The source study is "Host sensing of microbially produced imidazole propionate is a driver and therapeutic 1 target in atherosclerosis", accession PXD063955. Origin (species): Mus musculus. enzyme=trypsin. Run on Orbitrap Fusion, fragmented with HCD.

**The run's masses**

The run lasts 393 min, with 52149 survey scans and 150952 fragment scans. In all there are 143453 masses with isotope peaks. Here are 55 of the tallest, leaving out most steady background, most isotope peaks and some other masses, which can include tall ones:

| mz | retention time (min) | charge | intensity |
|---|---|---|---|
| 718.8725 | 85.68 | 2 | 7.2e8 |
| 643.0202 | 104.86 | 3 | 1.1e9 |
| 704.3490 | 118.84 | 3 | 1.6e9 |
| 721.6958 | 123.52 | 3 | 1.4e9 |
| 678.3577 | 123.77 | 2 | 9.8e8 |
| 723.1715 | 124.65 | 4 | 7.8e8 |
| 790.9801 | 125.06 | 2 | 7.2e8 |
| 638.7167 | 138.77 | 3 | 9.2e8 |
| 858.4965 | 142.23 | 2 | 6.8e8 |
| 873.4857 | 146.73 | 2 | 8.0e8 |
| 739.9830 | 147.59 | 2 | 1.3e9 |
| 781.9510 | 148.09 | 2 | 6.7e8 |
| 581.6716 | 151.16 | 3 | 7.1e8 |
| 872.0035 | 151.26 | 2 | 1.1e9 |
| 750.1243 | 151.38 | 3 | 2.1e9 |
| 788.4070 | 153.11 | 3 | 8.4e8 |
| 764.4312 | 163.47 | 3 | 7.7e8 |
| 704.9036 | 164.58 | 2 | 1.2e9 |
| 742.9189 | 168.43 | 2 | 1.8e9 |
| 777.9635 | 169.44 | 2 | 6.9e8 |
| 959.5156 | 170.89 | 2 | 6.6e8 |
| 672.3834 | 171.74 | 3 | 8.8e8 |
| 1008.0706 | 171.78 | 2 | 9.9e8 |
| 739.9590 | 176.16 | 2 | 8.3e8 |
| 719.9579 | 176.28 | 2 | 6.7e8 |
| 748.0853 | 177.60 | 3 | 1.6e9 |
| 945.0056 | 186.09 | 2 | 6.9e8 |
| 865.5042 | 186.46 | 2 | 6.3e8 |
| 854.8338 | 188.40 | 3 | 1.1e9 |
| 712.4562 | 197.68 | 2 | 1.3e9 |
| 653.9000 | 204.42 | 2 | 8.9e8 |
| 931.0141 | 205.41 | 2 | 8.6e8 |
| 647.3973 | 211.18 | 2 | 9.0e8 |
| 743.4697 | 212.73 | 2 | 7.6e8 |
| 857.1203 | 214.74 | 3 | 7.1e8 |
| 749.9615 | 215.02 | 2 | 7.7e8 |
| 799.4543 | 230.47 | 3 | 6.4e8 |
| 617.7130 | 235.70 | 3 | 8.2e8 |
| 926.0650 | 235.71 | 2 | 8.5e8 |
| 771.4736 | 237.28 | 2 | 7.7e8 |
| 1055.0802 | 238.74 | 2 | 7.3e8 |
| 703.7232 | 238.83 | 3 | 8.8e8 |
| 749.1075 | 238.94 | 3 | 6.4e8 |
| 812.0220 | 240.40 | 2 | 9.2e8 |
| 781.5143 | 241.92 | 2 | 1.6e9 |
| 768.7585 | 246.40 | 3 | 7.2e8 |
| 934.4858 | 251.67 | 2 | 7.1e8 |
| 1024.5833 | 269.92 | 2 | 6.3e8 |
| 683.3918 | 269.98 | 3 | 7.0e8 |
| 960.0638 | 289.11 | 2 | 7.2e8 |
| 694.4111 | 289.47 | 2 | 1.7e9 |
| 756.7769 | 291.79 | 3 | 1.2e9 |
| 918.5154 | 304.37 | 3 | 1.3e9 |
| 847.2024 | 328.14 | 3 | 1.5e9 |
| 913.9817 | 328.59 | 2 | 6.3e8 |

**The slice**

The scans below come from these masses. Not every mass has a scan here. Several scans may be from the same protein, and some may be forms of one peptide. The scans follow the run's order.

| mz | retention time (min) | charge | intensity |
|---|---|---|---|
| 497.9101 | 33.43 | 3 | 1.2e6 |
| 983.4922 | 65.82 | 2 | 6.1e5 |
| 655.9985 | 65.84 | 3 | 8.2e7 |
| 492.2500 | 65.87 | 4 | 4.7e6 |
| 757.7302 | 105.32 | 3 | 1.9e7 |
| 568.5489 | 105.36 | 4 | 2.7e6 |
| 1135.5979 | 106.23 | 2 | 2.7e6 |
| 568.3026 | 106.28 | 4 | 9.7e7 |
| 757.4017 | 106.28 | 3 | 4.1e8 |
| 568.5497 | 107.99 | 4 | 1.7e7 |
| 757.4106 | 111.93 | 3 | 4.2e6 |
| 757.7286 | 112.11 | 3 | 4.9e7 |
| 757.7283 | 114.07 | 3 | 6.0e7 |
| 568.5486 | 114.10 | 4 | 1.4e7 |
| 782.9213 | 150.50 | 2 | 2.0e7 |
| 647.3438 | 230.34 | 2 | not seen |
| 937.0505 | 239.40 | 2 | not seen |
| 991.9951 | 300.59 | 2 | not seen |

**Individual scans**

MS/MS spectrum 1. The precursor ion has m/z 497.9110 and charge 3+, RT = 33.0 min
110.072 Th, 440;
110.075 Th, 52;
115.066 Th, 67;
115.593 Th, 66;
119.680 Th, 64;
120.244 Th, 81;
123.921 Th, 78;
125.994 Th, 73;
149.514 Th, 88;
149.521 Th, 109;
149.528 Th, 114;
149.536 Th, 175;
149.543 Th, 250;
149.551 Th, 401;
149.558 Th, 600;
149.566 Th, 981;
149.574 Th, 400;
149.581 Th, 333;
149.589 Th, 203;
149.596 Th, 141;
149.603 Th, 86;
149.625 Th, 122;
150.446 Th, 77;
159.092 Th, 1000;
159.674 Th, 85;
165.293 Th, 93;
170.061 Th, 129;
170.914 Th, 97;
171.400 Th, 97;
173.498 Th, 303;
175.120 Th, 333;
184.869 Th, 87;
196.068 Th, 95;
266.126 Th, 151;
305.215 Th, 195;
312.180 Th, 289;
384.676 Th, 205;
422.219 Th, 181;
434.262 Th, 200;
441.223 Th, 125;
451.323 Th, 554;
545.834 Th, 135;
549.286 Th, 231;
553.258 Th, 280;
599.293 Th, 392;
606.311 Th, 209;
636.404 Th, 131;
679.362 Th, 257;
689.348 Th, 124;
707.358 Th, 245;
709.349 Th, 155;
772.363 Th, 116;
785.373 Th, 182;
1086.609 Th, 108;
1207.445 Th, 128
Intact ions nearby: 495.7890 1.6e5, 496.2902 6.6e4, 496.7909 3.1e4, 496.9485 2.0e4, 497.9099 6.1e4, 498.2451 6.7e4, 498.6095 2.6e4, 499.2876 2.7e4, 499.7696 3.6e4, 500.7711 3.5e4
Fragment ions:
175.120 y1 +R
312.180 y2 +H
441.223 y3 +E
599.293 y5 +GT
785.373 y6 +W
434.262 b1 +(tmtpro)-E
549.286 b2 +D
606.311 b3 +G
707.358 b4 +T
384.676 y6-NH3(2+)
689.348 b4-H2O
679.362 a4
110.072 imm(H)
159.092 imm(W)
305.215 intact tag
Candidate: (tmtpro)-EDGTWGTEHR
Match probability: 99%
Protein: Galectin-1 (Lgals1, P16045)

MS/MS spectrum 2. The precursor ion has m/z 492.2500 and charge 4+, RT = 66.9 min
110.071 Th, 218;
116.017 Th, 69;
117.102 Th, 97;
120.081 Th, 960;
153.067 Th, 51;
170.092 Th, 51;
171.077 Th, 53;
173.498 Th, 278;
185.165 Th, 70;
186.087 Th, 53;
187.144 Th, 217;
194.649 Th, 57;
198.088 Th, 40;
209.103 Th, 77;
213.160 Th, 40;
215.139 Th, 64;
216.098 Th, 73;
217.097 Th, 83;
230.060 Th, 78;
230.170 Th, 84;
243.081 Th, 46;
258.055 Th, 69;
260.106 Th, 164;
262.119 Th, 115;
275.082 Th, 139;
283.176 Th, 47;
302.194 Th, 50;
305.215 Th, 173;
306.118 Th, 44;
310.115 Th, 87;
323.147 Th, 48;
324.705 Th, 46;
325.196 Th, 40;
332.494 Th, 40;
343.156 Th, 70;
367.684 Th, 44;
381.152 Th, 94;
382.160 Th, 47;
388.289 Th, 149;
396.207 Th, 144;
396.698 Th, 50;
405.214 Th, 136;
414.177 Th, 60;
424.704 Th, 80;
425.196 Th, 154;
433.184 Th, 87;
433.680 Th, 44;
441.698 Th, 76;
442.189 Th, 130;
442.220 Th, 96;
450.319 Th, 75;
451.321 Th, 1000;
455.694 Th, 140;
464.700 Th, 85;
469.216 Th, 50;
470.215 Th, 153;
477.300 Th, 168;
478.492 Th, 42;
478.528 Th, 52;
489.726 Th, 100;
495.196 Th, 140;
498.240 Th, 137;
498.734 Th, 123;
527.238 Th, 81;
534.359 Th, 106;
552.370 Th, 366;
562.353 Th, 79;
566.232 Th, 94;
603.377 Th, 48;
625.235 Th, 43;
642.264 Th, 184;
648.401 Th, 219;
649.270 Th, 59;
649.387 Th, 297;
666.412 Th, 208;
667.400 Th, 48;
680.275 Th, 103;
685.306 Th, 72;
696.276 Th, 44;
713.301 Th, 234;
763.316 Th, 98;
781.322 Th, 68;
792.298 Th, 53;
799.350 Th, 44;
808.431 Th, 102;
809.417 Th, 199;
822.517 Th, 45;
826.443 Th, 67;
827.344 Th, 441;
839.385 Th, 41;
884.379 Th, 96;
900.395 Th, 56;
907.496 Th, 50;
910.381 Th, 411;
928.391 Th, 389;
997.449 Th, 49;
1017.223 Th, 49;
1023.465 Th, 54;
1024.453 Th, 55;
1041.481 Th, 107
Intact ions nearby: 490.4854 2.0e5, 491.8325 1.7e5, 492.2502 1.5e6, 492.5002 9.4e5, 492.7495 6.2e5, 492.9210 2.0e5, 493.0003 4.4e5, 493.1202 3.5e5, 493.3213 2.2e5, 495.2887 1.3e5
Fragment ions:
451.321 y1 +K(tmtpro)
552.370 y2 +T
666.412 y3 +N
826.443 y4 +C(cam)
262.119 b2 +FN
470.215 b4 +AH
527.238 b5 +G
642.264 b6 +D
713.301 b7 +A
827.344 b8 +N
414.177 b8(2+)
928.391 b9 +T
464.700 b9(2+)
1041.481 b10 +I
534.359 y2-H2O
648.401 y3-H2O
649.387 y3-NH3
324.705 y3-H2O(2+)
325.196 y3-NH3(2+)
808.431 y4-H2O
809.417 y4-NH3
405.214 y4-NH3(2+)
907.496 y5-H2O
625.235 b6-NH3
696.276 b7-NH3
910.381 b9-H2O
455.694 b9-H2O(2+)
1023.465 b10-H2O
1024.453 b10-NH3
442.220 a4
685.306 a7
799.350 a8
900.395 a9
185.165 int(IV-CO)
186.087 int(NA)
187.144 int(TI-CO)
198.088 int(NT-H2O)
209.103 int(AH)
213.160 int(IV)
215.139 int(TI)
216.098 int(NT)
260.106 int(VC(cam))
275.082 int(C(cam)N)
310.115 int(HGD)
323.147 int(NAH)
381.152 int(AHGD)
110.071 imm(H)
120.081 imm(F)
305.215 intact tag
Candidate: FNAHGDANTIVC(cam)NTK(tmtpro)
Match probability: 99%
Protein: Galectin-1 (Lgals1, P16045)

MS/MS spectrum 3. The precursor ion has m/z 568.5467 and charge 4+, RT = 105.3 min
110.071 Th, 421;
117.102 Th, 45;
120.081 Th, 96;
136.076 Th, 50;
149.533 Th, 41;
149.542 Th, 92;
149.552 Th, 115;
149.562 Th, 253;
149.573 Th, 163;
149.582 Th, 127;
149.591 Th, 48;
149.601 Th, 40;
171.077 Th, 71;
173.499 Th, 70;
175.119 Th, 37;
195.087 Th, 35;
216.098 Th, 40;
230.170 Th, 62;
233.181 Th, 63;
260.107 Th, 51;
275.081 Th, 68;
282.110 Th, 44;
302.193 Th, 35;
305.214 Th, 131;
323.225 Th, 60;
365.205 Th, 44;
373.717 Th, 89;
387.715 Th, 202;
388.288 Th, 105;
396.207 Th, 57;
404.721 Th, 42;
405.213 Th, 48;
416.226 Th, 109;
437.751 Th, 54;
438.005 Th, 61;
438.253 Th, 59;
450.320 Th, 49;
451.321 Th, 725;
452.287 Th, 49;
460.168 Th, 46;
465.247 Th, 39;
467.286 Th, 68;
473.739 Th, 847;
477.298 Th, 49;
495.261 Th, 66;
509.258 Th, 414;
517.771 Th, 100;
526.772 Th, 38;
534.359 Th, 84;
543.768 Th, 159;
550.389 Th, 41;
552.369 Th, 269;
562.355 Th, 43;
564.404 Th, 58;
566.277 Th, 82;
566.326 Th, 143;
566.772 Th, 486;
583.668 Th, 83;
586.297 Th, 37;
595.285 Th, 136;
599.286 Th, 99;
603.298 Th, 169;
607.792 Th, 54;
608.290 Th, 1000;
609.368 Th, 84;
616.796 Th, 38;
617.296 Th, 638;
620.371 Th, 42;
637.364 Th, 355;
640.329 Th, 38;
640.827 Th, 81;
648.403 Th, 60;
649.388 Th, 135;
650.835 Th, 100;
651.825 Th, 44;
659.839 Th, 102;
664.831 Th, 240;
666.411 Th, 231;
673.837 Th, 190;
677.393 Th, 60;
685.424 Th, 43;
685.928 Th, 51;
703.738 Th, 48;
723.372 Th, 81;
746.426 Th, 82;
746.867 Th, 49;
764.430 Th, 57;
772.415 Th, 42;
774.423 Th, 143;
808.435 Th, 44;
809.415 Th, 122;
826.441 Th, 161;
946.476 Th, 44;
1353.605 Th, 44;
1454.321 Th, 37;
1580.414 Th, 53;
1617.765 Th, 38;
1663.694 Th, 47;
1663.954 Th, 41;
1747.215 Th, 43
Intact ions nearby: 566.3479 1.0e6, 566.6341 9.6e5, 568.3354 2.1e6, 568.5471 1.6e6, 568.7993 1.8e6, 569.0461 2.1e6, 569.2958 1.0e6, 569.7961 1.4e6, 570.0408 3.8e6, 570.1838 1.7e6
Compared with scan 2, the neutral mass is about 305.19 Da heavier. The peaks in common include that scan's y1, y2, y3 and y4. Shifted by that mass, divided by the ion's charge: that scan's b8(2+) to 566.772, b9(2+) to 617.296.
Fragment ions:
451.321 y1 +K(tmtpro)
552.369 y2 +T
666.411 y3 +N
826.441 y4 +C(cam)
452.287 b1 +(tmtpro)-F
566.326 b2 +N
637.364 b3 +A
774.423 b4 +H
387.715 b4(2+)
416.226 b5(2+) +G
946.476 b6 +D
473.739 b6(2+)
509.258 b7(2+) +A
566.772 b8(2+) +N(deam)
617.296 b9(2+) +T
673.837 b10(2+) +I
723.372 b11(2+) +V
534.359 y2-H2O
648.403 y3-H2O
649.388 y3-NH3
808.435 y4-H2O
809.415 y4-NH3
404.721 y4-H2O(2+)
405.213 y4-NH3(2+)
608.290 b9-H2O(2+)
664.831 b10-H2O(2+)
609.368 a3
746.426 a4
195.087 int(HG)
216.098 int(NT)
260.107 int(VC(cam))
275.081 int(C(cam)N)
110.071 imm(H)
120.081 imm(F)
305.214 intact tag
Candidate: (tmtpro)-FNAHGDAN(deam)TIVC(cam)NTK(tmtpro)
Match probability: 98%
Protein: Galectin-1 (Lgals1, P16045)

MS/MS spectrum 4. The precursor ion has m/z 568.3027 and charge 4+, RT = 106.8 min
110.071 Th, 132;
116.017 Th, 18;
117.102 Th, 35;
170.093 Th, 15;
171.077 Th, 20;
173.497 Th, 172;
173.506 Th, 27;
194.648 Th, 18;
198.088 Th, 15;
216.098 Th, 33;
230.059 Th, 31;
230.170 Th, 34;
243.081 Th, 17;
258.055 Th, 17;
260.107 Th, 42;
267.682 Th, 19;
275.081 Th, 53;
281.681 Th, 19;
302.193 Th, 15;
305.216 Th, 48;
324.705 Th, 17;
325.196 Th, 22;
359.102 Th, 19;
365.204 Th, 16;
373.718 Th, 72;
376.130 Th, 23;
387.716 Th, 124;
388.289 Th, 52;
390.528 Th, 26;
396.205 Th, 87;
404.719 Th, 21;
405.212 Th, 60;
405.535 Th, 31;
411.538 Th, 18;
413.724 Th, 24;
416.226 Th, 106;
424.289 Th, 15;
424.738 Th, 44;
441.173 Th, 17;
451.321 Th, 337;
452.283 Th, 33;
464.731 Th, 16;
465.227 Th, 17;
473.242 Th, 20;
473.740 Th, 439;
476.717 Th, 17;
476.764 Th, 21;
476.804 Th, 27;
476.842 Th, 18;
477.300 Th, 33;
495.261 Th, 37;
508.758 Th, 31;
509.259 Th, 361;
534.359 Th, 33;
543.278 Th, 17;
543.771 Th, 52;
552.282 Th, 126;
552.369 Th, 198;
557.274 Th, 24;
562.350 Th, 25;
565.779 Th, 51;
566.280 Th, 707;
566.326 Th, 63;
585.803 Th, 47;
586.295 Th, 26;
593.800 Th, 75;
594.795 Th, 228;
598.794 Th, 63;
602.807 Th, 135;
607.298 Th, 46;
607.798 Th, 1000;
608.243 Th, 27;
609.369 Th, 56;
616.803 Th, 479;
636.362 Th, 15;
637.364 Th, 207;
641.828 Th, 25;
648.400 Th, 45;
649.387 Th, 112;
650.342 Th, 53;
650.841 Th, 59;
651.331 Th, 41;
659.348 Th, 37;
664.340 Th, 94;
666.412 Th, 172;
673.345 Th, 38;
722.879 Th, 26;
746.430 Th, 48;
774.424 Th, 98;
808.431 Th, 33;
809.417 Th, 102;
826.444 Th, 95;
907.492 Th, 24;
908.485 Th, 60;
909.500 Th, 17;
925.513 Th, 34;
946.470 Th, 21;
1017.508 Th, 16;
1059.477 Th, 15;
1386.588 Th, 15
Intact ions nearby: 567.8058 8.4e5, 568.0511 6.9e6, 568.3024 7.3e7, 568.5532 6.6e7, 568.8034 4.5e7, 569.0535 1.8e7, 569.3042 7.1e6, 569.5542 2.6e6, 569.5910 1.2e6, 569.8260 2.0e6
Against scan 2, this peptide measures about 304.21 Da heavier. Shared peaks include scan 2's y1, y2, y3 and y4. Moved by the same mass, divided by the ion's charge: that scan's b2 to 566.326, b4 to 774.424, b6 to 946.470, b7 to 1017.508, b8(2+) to 566.280.
Fragment ions:
451.321 y1 +K(tmtpro)
552.369 y2 +T
666.412 y3 +N
826.444 y4 +C(cam)
413.724 y4(2+)
925.513 y5 +V
452.283 b1 +(tmtpro)-F
566.326 b2 +N
637.364 b3 +A
774.424 b4 +H
387.716 b4(2+)
416.226 b5(2+) +G
946.470 b6 +D
473.740 b6(2+)
1017.508 b7 +A
509.259 b7(2+)
566.280 b8(2+) +N
616.803 b9(2+) +T
673.345 b10(2+) +I
722.879 b11(2+) +V
534.359 y2-H2O
267.682 y2-H2O(2+)
648.400 y3-H2O
649.387 y3-NH3
324.705 y3-H2O(2+)
325.196 y3-NH3(2+)
808.431 y4-H2O
809.417 y4-NH3
404.719 y4-H2O(2+)
405.212 y4-NH3(2+)
908.485 y5-NH3
464.731 b6-H2O(2+)
465.227 b6-NH3(2+)
557.274 b8-H2O(2+)
607.798 b9-H2O(2+)
664.340 b10-H2O(2+)
424.289 a1
609.369 a3
746.430 a4
198.088 int(NT-H2O)
216.098 int(NT)
260.107 int(VC(cam))
275.081 int(C(cam)N)
376.130 int(C(cam)NT)
110.071 imm(H)
305.216 intact tag
Candidate: (tmtpro)-FNAHGDANTIVC(cam)NTK(tmtpro)
Match probability: 99%
Protein: Galectin-1 (Lgals1, P16045)

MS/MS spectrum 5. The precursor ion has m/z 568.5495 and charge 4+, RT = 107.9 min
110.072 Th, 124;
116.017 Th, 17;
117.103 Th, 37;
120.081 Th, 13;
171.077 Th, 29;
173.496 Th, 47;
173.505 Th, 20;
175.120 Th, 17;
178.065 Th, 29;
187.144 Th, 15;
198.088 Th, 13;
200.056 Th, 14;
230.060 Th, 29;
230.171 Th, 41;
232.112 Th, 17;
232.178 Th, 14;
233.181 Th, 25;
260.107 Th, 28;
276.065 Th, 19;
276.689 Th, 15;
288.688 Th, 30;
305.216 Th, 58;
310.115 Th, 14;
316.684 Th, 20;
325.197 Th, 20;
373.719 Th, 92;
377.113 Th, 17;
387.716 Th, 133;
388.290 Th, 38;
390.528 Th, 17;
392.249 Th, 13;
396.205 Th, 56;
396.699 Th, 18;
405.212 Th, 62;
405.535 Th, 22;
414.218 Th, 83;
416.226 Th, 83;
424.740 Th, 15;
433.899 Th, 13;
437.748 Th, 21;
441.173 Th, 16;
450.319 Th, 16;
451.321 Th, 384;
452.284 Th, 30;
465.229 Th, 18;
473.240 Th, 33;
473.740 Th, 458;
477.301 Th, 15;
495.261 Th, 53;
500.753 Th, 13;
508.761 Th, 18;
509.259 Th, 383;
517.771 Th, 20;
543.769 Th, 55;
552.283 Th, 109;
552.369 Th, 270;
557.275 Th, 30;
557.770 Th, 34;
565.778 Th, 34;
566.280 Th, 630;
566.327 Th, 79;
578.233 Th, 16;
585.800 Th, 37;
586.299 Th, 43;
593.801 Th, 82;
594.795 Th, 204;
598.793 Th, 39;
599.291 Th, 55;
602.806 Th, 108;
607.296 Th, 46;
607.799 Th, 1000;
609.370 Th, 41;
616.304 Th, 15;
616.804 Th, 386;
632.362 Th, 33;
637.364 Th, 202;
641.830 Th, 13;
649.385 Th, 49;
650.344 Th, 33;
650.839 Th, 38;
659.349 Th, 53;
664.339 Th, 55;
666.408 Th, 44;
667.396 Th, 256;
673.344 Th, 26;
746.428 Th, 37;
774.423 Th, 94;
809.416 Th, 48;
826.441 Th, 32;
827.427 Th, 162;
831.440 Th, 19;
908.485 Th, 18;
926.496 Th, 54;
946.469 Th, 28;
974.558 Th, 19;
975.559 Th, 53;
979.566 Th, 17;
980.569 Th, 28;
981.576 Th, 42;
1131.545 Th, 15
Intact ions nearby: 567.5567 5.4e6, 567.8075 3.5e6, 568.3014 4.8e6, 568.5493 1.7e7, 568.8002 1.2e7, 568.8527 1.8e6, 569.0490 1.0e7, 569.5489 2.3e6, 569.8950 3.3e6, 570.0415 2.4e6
The same precursor as scan 3, but 3 min later. A modification may sit on another residue here, which would move the fragments between the two sites. Recurring here: that scan's b4, b4(2+), b5(2+), b6, b6(2+), b7(2+), y1 and y2.
Fragment ions:
451.321 y1 +K(tmtpro)
552.369 y2 +T
276.689 y2(2+)
667.396 y3 +N(deam)
827.427 y4 +C(cam)
414.218 y4(2+)
926.496 y5 +V
452.284 b1 +(tmtpro)-F
566.327 b2 +N
637.364 b3 +A
774.423 b4 +H
387.716 b4(2+)
831.440 b5 +G
416.226 b5(2+)
946.469 b6 +D
473.740 b6(2+)
509.259 b7(2+) +A
1131.545 b8 +N
566.280 b8(2+)
616.804 b9(2+) +T
673.344 b10(2+) +I
649.385 y3-H2O
325.197 y3-H2O(2+)
809.416 y4-H2O
405.212 y4-H2O(2+)
908.485 y5-H2O
465.229 b6-NH3(2+)
557.275 b8-H2O(2+)
557.770 b8-NH3(2+)
607.799 b9-H2O(2+)
664.339 b10-H2O(2+)
609.370 a3
746.428 a4
232.112 int(VC(cam)-CO)
260.107 int(VC(cam))
276.065 int(C(cam)N(deam))
310.115 int(HGD)
377.113 int(C(cam)N(deam)T)
110.072 imm(H)
120.081 imm(F)
305.216 intact tag
Candidate: (tmtpro)-FNAHGDANTIVC(cam)N(deam)TK(tmtpro)
Match probability: 99%
Protein: Galectin-1 (Lgals1, P16045)

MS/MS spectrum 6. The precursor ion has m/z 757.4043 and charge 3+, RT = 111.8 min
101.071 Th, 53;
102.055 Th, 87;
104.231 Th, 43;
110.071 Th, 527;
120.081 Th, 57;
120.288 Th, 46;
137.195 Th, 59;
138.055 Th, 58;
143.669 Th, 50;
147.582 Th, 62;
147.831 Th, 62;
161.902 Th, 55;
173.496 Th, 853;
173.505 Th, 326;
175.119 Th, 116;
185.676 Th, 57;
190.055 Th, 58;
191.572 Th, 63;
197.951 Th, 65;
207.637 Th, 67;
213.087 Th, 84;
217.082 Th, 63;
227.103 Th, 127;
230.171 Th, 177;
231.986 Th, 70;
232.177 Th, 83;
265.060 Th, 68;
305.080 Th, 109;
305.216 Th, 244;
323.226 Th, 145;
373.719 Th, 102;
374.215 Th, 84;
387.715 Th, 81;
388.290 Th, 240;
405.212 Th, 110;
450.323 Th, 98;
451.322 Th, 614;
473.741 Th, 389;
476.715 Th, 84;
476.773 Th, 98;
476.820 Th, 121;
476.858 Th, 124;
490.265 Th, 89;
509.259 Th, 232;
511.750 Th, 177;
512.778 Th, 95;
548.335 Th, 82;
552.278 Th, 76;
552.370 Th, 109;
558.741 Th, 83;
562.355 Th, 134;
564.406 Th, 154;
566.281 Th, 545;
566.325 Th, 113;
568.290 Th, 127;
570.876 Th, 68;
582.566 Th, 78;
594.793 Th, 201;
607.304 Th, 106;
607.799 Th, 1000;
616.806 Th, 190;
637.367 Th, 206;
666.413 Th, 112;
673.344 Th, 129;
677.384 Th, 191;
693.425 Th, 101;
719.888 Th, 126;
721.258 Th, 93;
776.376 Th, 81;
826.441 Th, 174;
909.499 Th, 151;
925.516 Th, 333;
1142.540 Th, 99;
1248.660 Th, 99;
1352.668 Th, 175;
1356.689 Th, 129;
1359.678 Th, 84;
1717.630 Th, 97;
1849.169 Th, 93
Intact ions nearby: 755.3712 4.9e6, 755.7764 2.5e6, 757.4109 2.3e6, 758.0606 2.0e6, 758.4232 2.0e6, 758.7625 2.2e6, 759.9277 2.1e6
The same neutral mass as scan 4, in a different charge state, but 5 min later. Shared peaks include scan 4's b8(2+), b9(2+), b10(2+), y1, y2, y3, y4 and y5.
Fragment ions:
451.322 y1 +K(tmtpro)
552.370 y2 +T
666.413 y3 +N
826.441 y4 +C(cam)
925.516 y5 +V
566.325 b2 +(tmtpro)-FN
637.367 b3 +A
387.715 b4(2+) +H
473.741 b6(2+) +GD
509.259 b7(2+) +A
566.281 b8(2+) +N
616.806 b9(2+) +T
673.344 b10(2+) +I
405.212 y4-NH3(2+)
607.799 b9-H2O(2+)
110.071 imm(H)
120.081 imm(F)
305.216 intact tag
Candidate: (tmtpro)-FNAHGDANTIVC(cam)NTK(tmtpro)
Match probability: 99%
Protein: Galectin-1 (Lgals1, P16045)

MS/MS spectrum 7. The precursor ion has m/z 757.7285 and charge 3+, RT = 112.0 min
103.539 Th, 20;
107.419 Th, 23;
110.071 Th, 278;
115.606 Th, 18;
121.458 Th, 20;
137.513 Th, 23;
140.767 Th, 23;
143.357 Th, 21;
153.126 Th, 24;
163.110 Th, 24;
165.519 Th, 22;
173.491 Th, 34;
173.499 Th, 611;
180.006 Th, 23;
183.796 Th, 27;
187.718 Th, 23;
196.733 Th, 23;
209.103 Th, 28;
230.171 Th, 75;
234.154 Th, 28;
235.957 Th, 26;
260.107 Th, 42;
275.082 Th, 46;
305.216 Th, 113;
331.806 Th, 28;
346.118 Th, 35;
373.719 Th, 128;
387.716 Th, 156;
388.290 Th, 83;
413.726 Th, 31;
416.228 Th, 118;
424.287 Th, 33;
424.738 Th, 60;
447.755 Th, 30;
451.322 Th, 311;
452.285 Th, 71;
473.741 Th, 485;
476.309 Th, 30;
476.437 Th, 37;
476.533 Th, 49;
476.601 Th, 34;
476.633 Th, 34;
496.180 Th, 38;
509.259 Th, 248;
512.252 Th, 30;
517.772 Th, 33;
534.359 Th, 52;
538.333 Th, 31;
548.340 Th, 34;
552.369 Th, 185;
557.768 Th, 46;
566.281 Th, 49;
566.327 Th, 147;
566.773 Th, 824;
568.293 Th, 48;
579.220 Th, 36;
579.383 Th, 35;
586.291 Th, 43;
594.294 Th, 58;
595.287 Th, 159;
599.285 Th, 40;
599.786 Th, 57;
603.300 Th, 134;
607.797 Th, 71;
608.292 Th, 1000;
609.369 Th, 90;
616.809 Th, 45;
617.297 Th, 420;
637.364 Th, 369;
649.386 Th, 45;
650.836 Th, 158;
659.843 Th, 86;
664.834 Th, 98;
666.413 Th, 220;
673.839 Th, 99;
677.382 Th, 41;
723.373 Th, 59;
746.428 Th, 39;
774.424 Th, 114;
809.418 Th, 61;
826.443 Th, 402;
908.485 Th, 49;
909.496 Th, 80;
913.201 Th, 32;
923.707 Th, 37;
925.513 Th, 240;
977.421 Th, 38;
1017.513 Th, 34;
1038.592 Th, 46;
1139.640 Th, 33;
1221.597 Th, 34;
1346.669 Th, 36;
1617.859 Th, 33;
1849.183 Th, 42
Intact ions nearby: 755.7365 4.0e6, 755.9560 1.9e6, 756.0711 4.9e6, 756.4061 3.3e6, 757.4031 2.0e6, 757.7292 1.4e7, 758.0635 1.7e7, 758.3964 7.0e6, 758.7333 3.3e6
Same neutral mass as scan 5, at another charge, but 4 min later. A modification may sit on another residue here, which would move the fragments between the two sites. The peaks in common include that scan's b3, b4, b4(2+), b5(2+), b6(2+), b7(2+), y1 and y2.
Fragment ions:
451.322 y1 +K(tmtpro)
552.369 y2 +T
666.413 y3 +N
826.443 y4 +C(cam)
413.726 y4(2+)
925.513 y5 +V
1038.592 y6 +I
1139.640 y7 +T
452.285 b1 +(tmtpro)-F
566.327 b2 +N
637.364 b3 +A
774.424 b4 +H
387.716 b4(2+)
416.228 b5(2+) +G
473.741 b6(2+) +D
1017.513 b7 +A
509.259 b7(2+)
566.773 b8(2+) +N(deam)
617.297 b9(2+) +T
1346.669 b10 +I
673.839 b10(2+)
723.373 b11(2+) +V
534.359 y2-H2O
649.386 y3-NH3
809.418 y4-NH3
908.485 y5-NH3
557.768 b8-H2O(2+)
608.292 b9-H2O(2+)
664.834 b10-H2O(2+)
424.287 a1
538.333 a2
609.369 a3
746.428 a4
209.103 int(AH)
260.107 int(VC(cam))
275.082 int(C(cam)N)
110.071 imm(H)
305.216 intact tag
Candidate: (tmtpro)-FNAHGDAN(deam)TIVC(cam)NTK(tmtpro)
Match probability: 99%
Protein: Galectin-1 (Lgals1, P16045)

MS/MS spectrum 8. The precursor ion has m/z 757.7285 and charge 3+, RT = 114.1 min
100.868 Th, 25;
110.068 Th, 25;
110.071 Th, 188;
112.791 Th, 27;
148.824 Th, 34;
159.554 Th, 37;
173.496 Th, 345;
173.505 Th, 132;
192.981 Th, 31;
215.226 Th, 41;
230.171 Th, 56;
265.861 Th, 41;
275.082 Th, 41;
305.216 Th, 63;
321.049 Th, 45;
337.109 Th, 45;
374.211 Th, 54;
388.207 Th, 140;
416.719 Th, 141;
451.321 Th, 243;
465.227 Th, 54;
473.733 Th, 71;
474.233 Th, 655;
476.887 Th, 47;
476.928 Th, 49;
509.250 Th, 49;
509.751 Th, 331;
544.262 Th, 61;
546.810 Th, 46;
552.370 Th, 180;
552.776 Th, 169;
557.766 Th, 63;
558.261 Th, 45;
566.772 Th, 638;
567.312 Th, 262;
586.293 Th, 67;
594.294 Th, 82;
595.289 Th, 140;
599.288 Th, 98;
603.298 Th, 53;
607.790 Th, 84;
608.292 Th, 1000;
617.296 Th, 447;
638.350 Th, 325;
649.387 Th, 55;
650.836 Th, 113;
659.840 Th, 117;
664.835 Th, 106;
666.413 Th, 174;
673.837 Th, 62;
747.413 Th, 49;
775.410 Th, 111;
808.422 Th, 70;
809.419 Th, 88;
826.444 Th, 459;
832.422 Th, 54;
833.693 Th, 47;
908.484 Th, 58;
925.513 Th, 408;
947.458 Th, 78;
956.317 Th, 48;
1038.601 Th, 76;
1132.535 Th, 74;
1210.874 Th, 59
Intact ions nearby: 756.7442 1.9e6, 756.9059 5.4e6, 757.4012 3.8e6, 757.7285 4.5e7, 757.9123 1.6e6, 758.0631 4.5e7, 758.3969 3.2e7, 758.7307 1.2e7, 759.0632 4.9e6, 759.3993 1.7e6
The same precursor as scan 7, but 2 min later. A modification may sit on another residue here, which would move the fragments between the two sites. Recurring here: that scan's b9(2+), b10(2+), y1, y2, y3, y4, y5 and y6.
Fragment ions:
451.321 y1 +K(tmtpro)
552.370 y2 +T
666.413 y3 +N
826.444 y4 +C(cam)
925.513 y5 +V
1038.601 y6 +I
567.312 b2 +(tmtpro)-FN(deam)
638.350 b3 +A
775.410 b4 +H
388.207 b4(2+)
416.719 b5(2+) +G
947.458 b6 +D
474.233 b6(2+)
509.751 b7(2+) +A
1132.535 b8 +N
566.772 b8(2+)
617.296 b9(2+) +T
673.837 b10(2+) +I
649.387 y3-NH3
809.419 y4-NH3
908.484 y5-NH3
465.227 b6-H2O(2+)
557.766 b8-H2O(2+)
558.261 b8-NH3(2+)
608.292 b9-H2O(2+)
664.835 b10-H2O(2+)
747.413 a4
275.082 int(C(cam)N)
110.071 imm(H)
305.216 intact tag
Candidate: (tmtpro)-FN(deam)AHGDANTIVC(cam)NTK(tmtpro)
Match probability: 98%
Protein: Galectin-1 (Lgals1, P16045)

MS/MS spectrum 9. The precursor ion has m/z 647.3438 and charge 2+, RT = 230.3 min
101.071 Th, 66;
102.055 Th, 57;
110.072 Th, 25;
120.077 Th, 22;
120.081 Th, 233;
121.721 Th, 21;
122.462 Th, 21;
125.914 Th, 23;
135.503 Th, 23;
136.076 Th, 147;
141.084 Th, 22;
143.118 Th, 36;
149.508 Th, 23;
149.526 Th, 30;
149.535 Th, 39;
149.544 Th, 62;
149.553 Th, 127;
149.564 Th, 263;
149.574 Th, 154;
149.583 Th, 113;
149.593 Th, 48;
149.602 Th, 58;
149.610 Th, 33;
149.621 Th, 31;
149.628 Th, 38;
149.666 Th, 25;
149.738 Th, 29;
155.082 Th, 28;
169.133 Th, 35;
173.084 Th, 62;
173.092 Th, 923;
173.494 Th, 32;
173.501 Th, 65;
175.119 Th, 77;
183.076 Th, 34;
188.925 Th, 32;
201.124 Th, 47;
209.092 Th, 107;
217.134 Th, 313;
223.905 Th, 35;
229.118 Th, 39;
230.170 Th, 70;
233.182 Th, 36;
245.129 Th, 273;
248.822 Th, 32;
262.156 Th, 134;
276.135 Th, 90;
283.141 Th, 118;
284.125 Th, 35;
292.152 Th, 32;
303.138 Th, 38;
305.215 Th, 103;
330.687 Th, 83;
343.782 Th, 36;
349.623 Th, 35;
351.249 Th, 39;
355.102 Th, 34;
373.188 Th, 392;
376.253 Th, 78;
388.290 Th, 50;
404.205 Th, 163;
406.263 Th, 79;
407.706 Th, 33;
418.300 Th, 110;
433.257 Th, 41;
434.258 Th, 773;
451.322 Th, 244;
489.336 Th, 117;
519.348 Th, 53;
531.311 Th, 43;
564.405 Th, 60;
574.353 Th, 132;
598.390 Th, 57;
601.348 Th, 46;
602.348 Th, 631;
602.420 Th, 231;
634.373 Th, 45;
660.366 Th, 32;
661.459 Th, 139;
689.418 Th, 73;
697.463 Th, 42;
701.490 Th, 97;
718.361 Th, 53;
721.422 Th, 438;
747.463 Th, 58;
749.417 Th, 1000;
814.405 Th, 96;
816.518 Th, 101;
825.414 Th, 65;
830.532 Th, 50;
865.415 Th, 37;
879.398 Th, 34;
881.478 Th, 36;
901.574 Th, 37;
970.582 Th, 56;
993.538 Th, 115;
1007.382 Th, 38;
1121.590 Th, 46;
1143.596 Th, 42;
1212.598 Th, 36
Fragment ions:
173.092 y2 +PG
434.258 b1 +(tmtpro)-E
531.311 b2 +P
602.348 b3 +A
749.417 b4 +F
993.538 b6 +PF
1121.590 b7 +Q
155.082 y2-H2O
283.141 y3-H2O
284.125 y3-NH3
406.263 a1
574.353 a3
721.422 a4
373.188 int(PFQ)
101.071 imm(Q)
102.055 imm(E)
120.081 imm(F)
305.215 intact tag
Candidate: (tmtpro)-EPAFPFQPG
Match probability: 95%
Protein: Galectin-1 (Lgals1, P16045)

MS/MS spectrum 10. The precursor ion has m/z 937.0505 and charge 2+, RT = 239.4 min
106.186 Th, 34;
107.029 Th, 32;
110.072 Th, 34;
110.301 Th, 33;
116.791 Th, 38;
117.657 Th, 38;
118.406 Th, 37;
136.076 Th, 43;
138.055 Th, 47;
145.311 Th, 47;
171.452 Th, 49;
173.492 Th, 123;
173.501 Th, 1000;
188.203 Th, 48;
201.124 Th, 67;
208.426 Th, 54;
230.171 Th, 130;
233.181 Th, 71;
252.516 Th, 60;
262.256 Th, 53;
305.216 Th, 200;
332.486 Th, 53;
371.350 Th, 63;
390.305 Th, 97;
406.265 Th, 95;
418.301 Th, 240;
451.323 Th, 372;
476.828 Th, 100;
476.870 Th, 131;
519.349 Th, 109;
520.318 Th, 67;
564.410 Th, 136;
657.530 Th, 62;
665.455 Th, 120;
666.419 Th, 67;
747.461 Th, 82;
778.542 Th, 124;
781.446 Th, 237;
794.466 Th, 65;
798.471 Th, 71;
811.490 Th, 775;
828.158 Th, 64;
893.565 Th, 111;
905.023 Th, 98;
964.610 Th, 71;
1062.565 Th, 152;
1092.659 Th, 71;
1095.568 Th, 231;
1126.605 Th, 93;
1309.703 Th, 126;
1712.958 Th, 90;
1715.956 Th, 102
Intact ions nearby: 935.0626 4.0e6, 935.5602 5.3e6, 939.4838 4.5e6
Fragment ions:
451.323 y1 +K(tmtpro)
564.410 y2 +I
665.455 y3 +T
778.542 y4 +L
893.565 y5 +D
964.610 y6 +A
1092.659 y7 +Q
418.301 b1 +(tmtpro)-I
519.349 b2 +T
666.419 b3 +F
781.446 b4 +D
1095.568 b7 +QAD
1309.703 b9 +LT
390.305 a1
305.216 intact tag
Candidate: (tmtpro)-ITFDQADLTIK(tmtpro)
Match probability: 99%
Protein: Galectin-1 (Lgals1, P16045)

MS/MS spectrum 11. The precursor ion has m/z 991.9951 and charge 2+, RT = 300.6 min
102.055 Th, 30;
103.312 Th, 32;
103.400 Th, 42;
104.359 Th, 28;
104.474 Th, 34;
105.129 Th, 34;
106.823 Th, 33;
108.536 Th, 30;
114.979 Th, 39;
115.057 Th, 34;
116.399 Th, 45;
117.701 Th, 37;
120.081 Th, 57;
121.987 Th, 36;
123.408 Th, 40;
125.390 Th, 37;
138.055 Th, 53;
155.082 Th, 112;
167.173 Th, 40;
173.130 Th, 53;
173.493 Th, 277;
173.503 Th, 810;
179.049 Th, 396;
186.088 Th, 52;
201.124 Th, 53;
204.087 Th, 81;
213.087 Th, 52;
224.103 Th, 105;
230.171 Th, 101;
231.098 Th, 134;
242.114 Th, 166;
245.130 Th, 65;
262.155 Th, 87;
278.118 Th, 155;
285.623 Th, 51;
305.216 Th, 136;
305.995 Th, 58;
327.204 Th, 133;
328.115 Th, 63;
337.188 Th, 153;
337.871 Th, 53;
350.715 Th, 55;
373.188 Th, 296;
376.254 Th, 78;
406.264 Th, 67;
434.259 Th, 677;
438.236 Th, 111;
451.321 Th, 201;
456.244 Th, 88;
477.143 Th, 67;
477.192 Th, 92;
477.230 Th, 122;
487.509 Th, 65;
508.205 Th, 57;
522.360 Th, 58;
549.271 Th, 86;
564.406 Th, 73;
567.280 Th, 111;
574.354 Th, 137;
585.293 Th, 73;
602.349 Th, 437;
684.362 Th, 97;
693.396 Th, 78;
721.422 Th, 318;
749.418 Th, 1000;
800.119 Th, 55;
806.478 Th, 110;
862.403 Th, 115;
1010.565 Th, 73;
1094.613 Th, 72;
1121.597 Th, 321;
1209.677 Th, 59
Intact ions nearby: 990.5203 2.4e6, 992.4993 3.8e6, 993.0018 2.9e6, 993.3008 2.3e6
Relative to scan 9, this peptide measures about 689.30 Da heavier. The peaks in common include scan 9's b1, b3, b4 and b7. Shifted by that mass: scan 9's y2 to 862.403 (y8 here).
Fragment ions:
179.049 y1 +C(cam)
278.118 y2 +V
508.205 y4 +TE
862.403 y8
434.259 b1 +(tmtpro)-E
602.349 b3 +PA
749.418 b4 +F
1121.597 b7 +PFQ
406.264 a1
574.354 a3
721.422 a4
224.103 int(PGS-H2O)
242.114 int(PGS)
373.188 int(PFQ)
456.244 int(PGSIT)
585.293 int(PGSITE)
102.055 imm(E)
120.081 imm(F)
305.216 intact tag
Candidate: (tmtpro)-EPAFPFQPGSITEVC(cam)
Match probability: 99%
Protein: Galectin-1 (Lgals1, P16045)

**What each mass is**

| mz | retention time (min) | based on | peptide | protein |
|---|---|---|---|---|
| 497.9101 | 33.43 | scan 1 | (tmtpro)-EDGTWGTEHR | Lgals1 |
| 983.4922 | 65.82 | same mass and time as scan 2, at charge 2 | FNAHGDANTIVC(cam)NTK(tmtpro) | Lgals1 |
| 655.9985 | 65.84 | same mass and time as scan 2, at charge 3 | FNAHGDANTIVC(cam)NTK(tmtpro) | Lgals1 |
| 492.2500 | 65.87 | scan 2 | FNAHGDANTIVC(cam)NTK(tmtpro) | Lgals1 |
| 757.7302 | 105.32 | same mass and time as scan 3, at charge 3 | (tmtpro)-FNAHGDAN(deam)TIVC(cam)NTK(tmtpro) | Lgals1 |
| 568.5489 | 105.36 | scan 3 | (tmtpro)-FNAHGDAN(deam)TIVC(cam)NTK(tmtpro) | Lgals1 |
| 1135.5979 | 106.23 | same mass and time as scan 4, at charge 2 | (tmtpro)-FNAHGDANTIVC(cam)NTK(tmtpro) | Lgals1 |
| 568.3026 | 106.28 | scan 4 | (tmtpro)-FNAHGDANTIVC(cam)NTK(tmtpro) | Lgals1 |
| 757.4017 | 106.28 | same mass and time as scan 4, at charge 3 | (tmtpro)-FNAHGDANTIVC(cam)NTK(tmtpro) | Lgals1 |
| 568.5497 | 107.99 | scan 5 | (tmtpro)-FNAHGDANTIVC(cam)N(deam)TK(tmtpro) | Lgals1 |
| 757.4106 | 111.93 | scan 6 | (tmtpro)-FNAHGDANTIVC(cam)NTK(tmtpro) | Lgals1 |
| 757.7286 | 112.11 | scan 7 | (tmtpro)-FNAHGDAN(deam)TIVC(cam)NTK(tmtpro) | Lgals1 |
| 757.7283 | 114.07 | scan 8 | (tmtpro)-FN(deam)AHGDANTIVC(cam)NTK(tmtpro) | Lgals1 |
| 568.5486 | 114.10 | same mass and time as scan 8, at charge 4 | (tmtpro)-FN(deam)AHGDANTIVC(cam)NTK(tmtpro) | Lgals1 |
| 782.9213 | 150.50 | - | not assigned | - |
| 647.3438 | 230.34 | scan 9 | (tmtpro)-EPAFPFQPG | Lgals1 |
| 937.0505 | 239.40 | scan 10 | (tmtpro)-ITFDQADLTIK(tmtpro) | Lgals1 |
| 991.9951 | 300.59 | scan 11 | (tmtpro)-EPAFPFQPGSITEVC(cam) | Lgals1 |

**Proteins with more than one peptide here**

- Scans 1, 2, 3, 4, 5, 6, 7, 8, 9, 10 and 11: 5 peptides of Galectin-1 (Lgals1, P16045). These scans cover residues 50-100 of its 135 residues.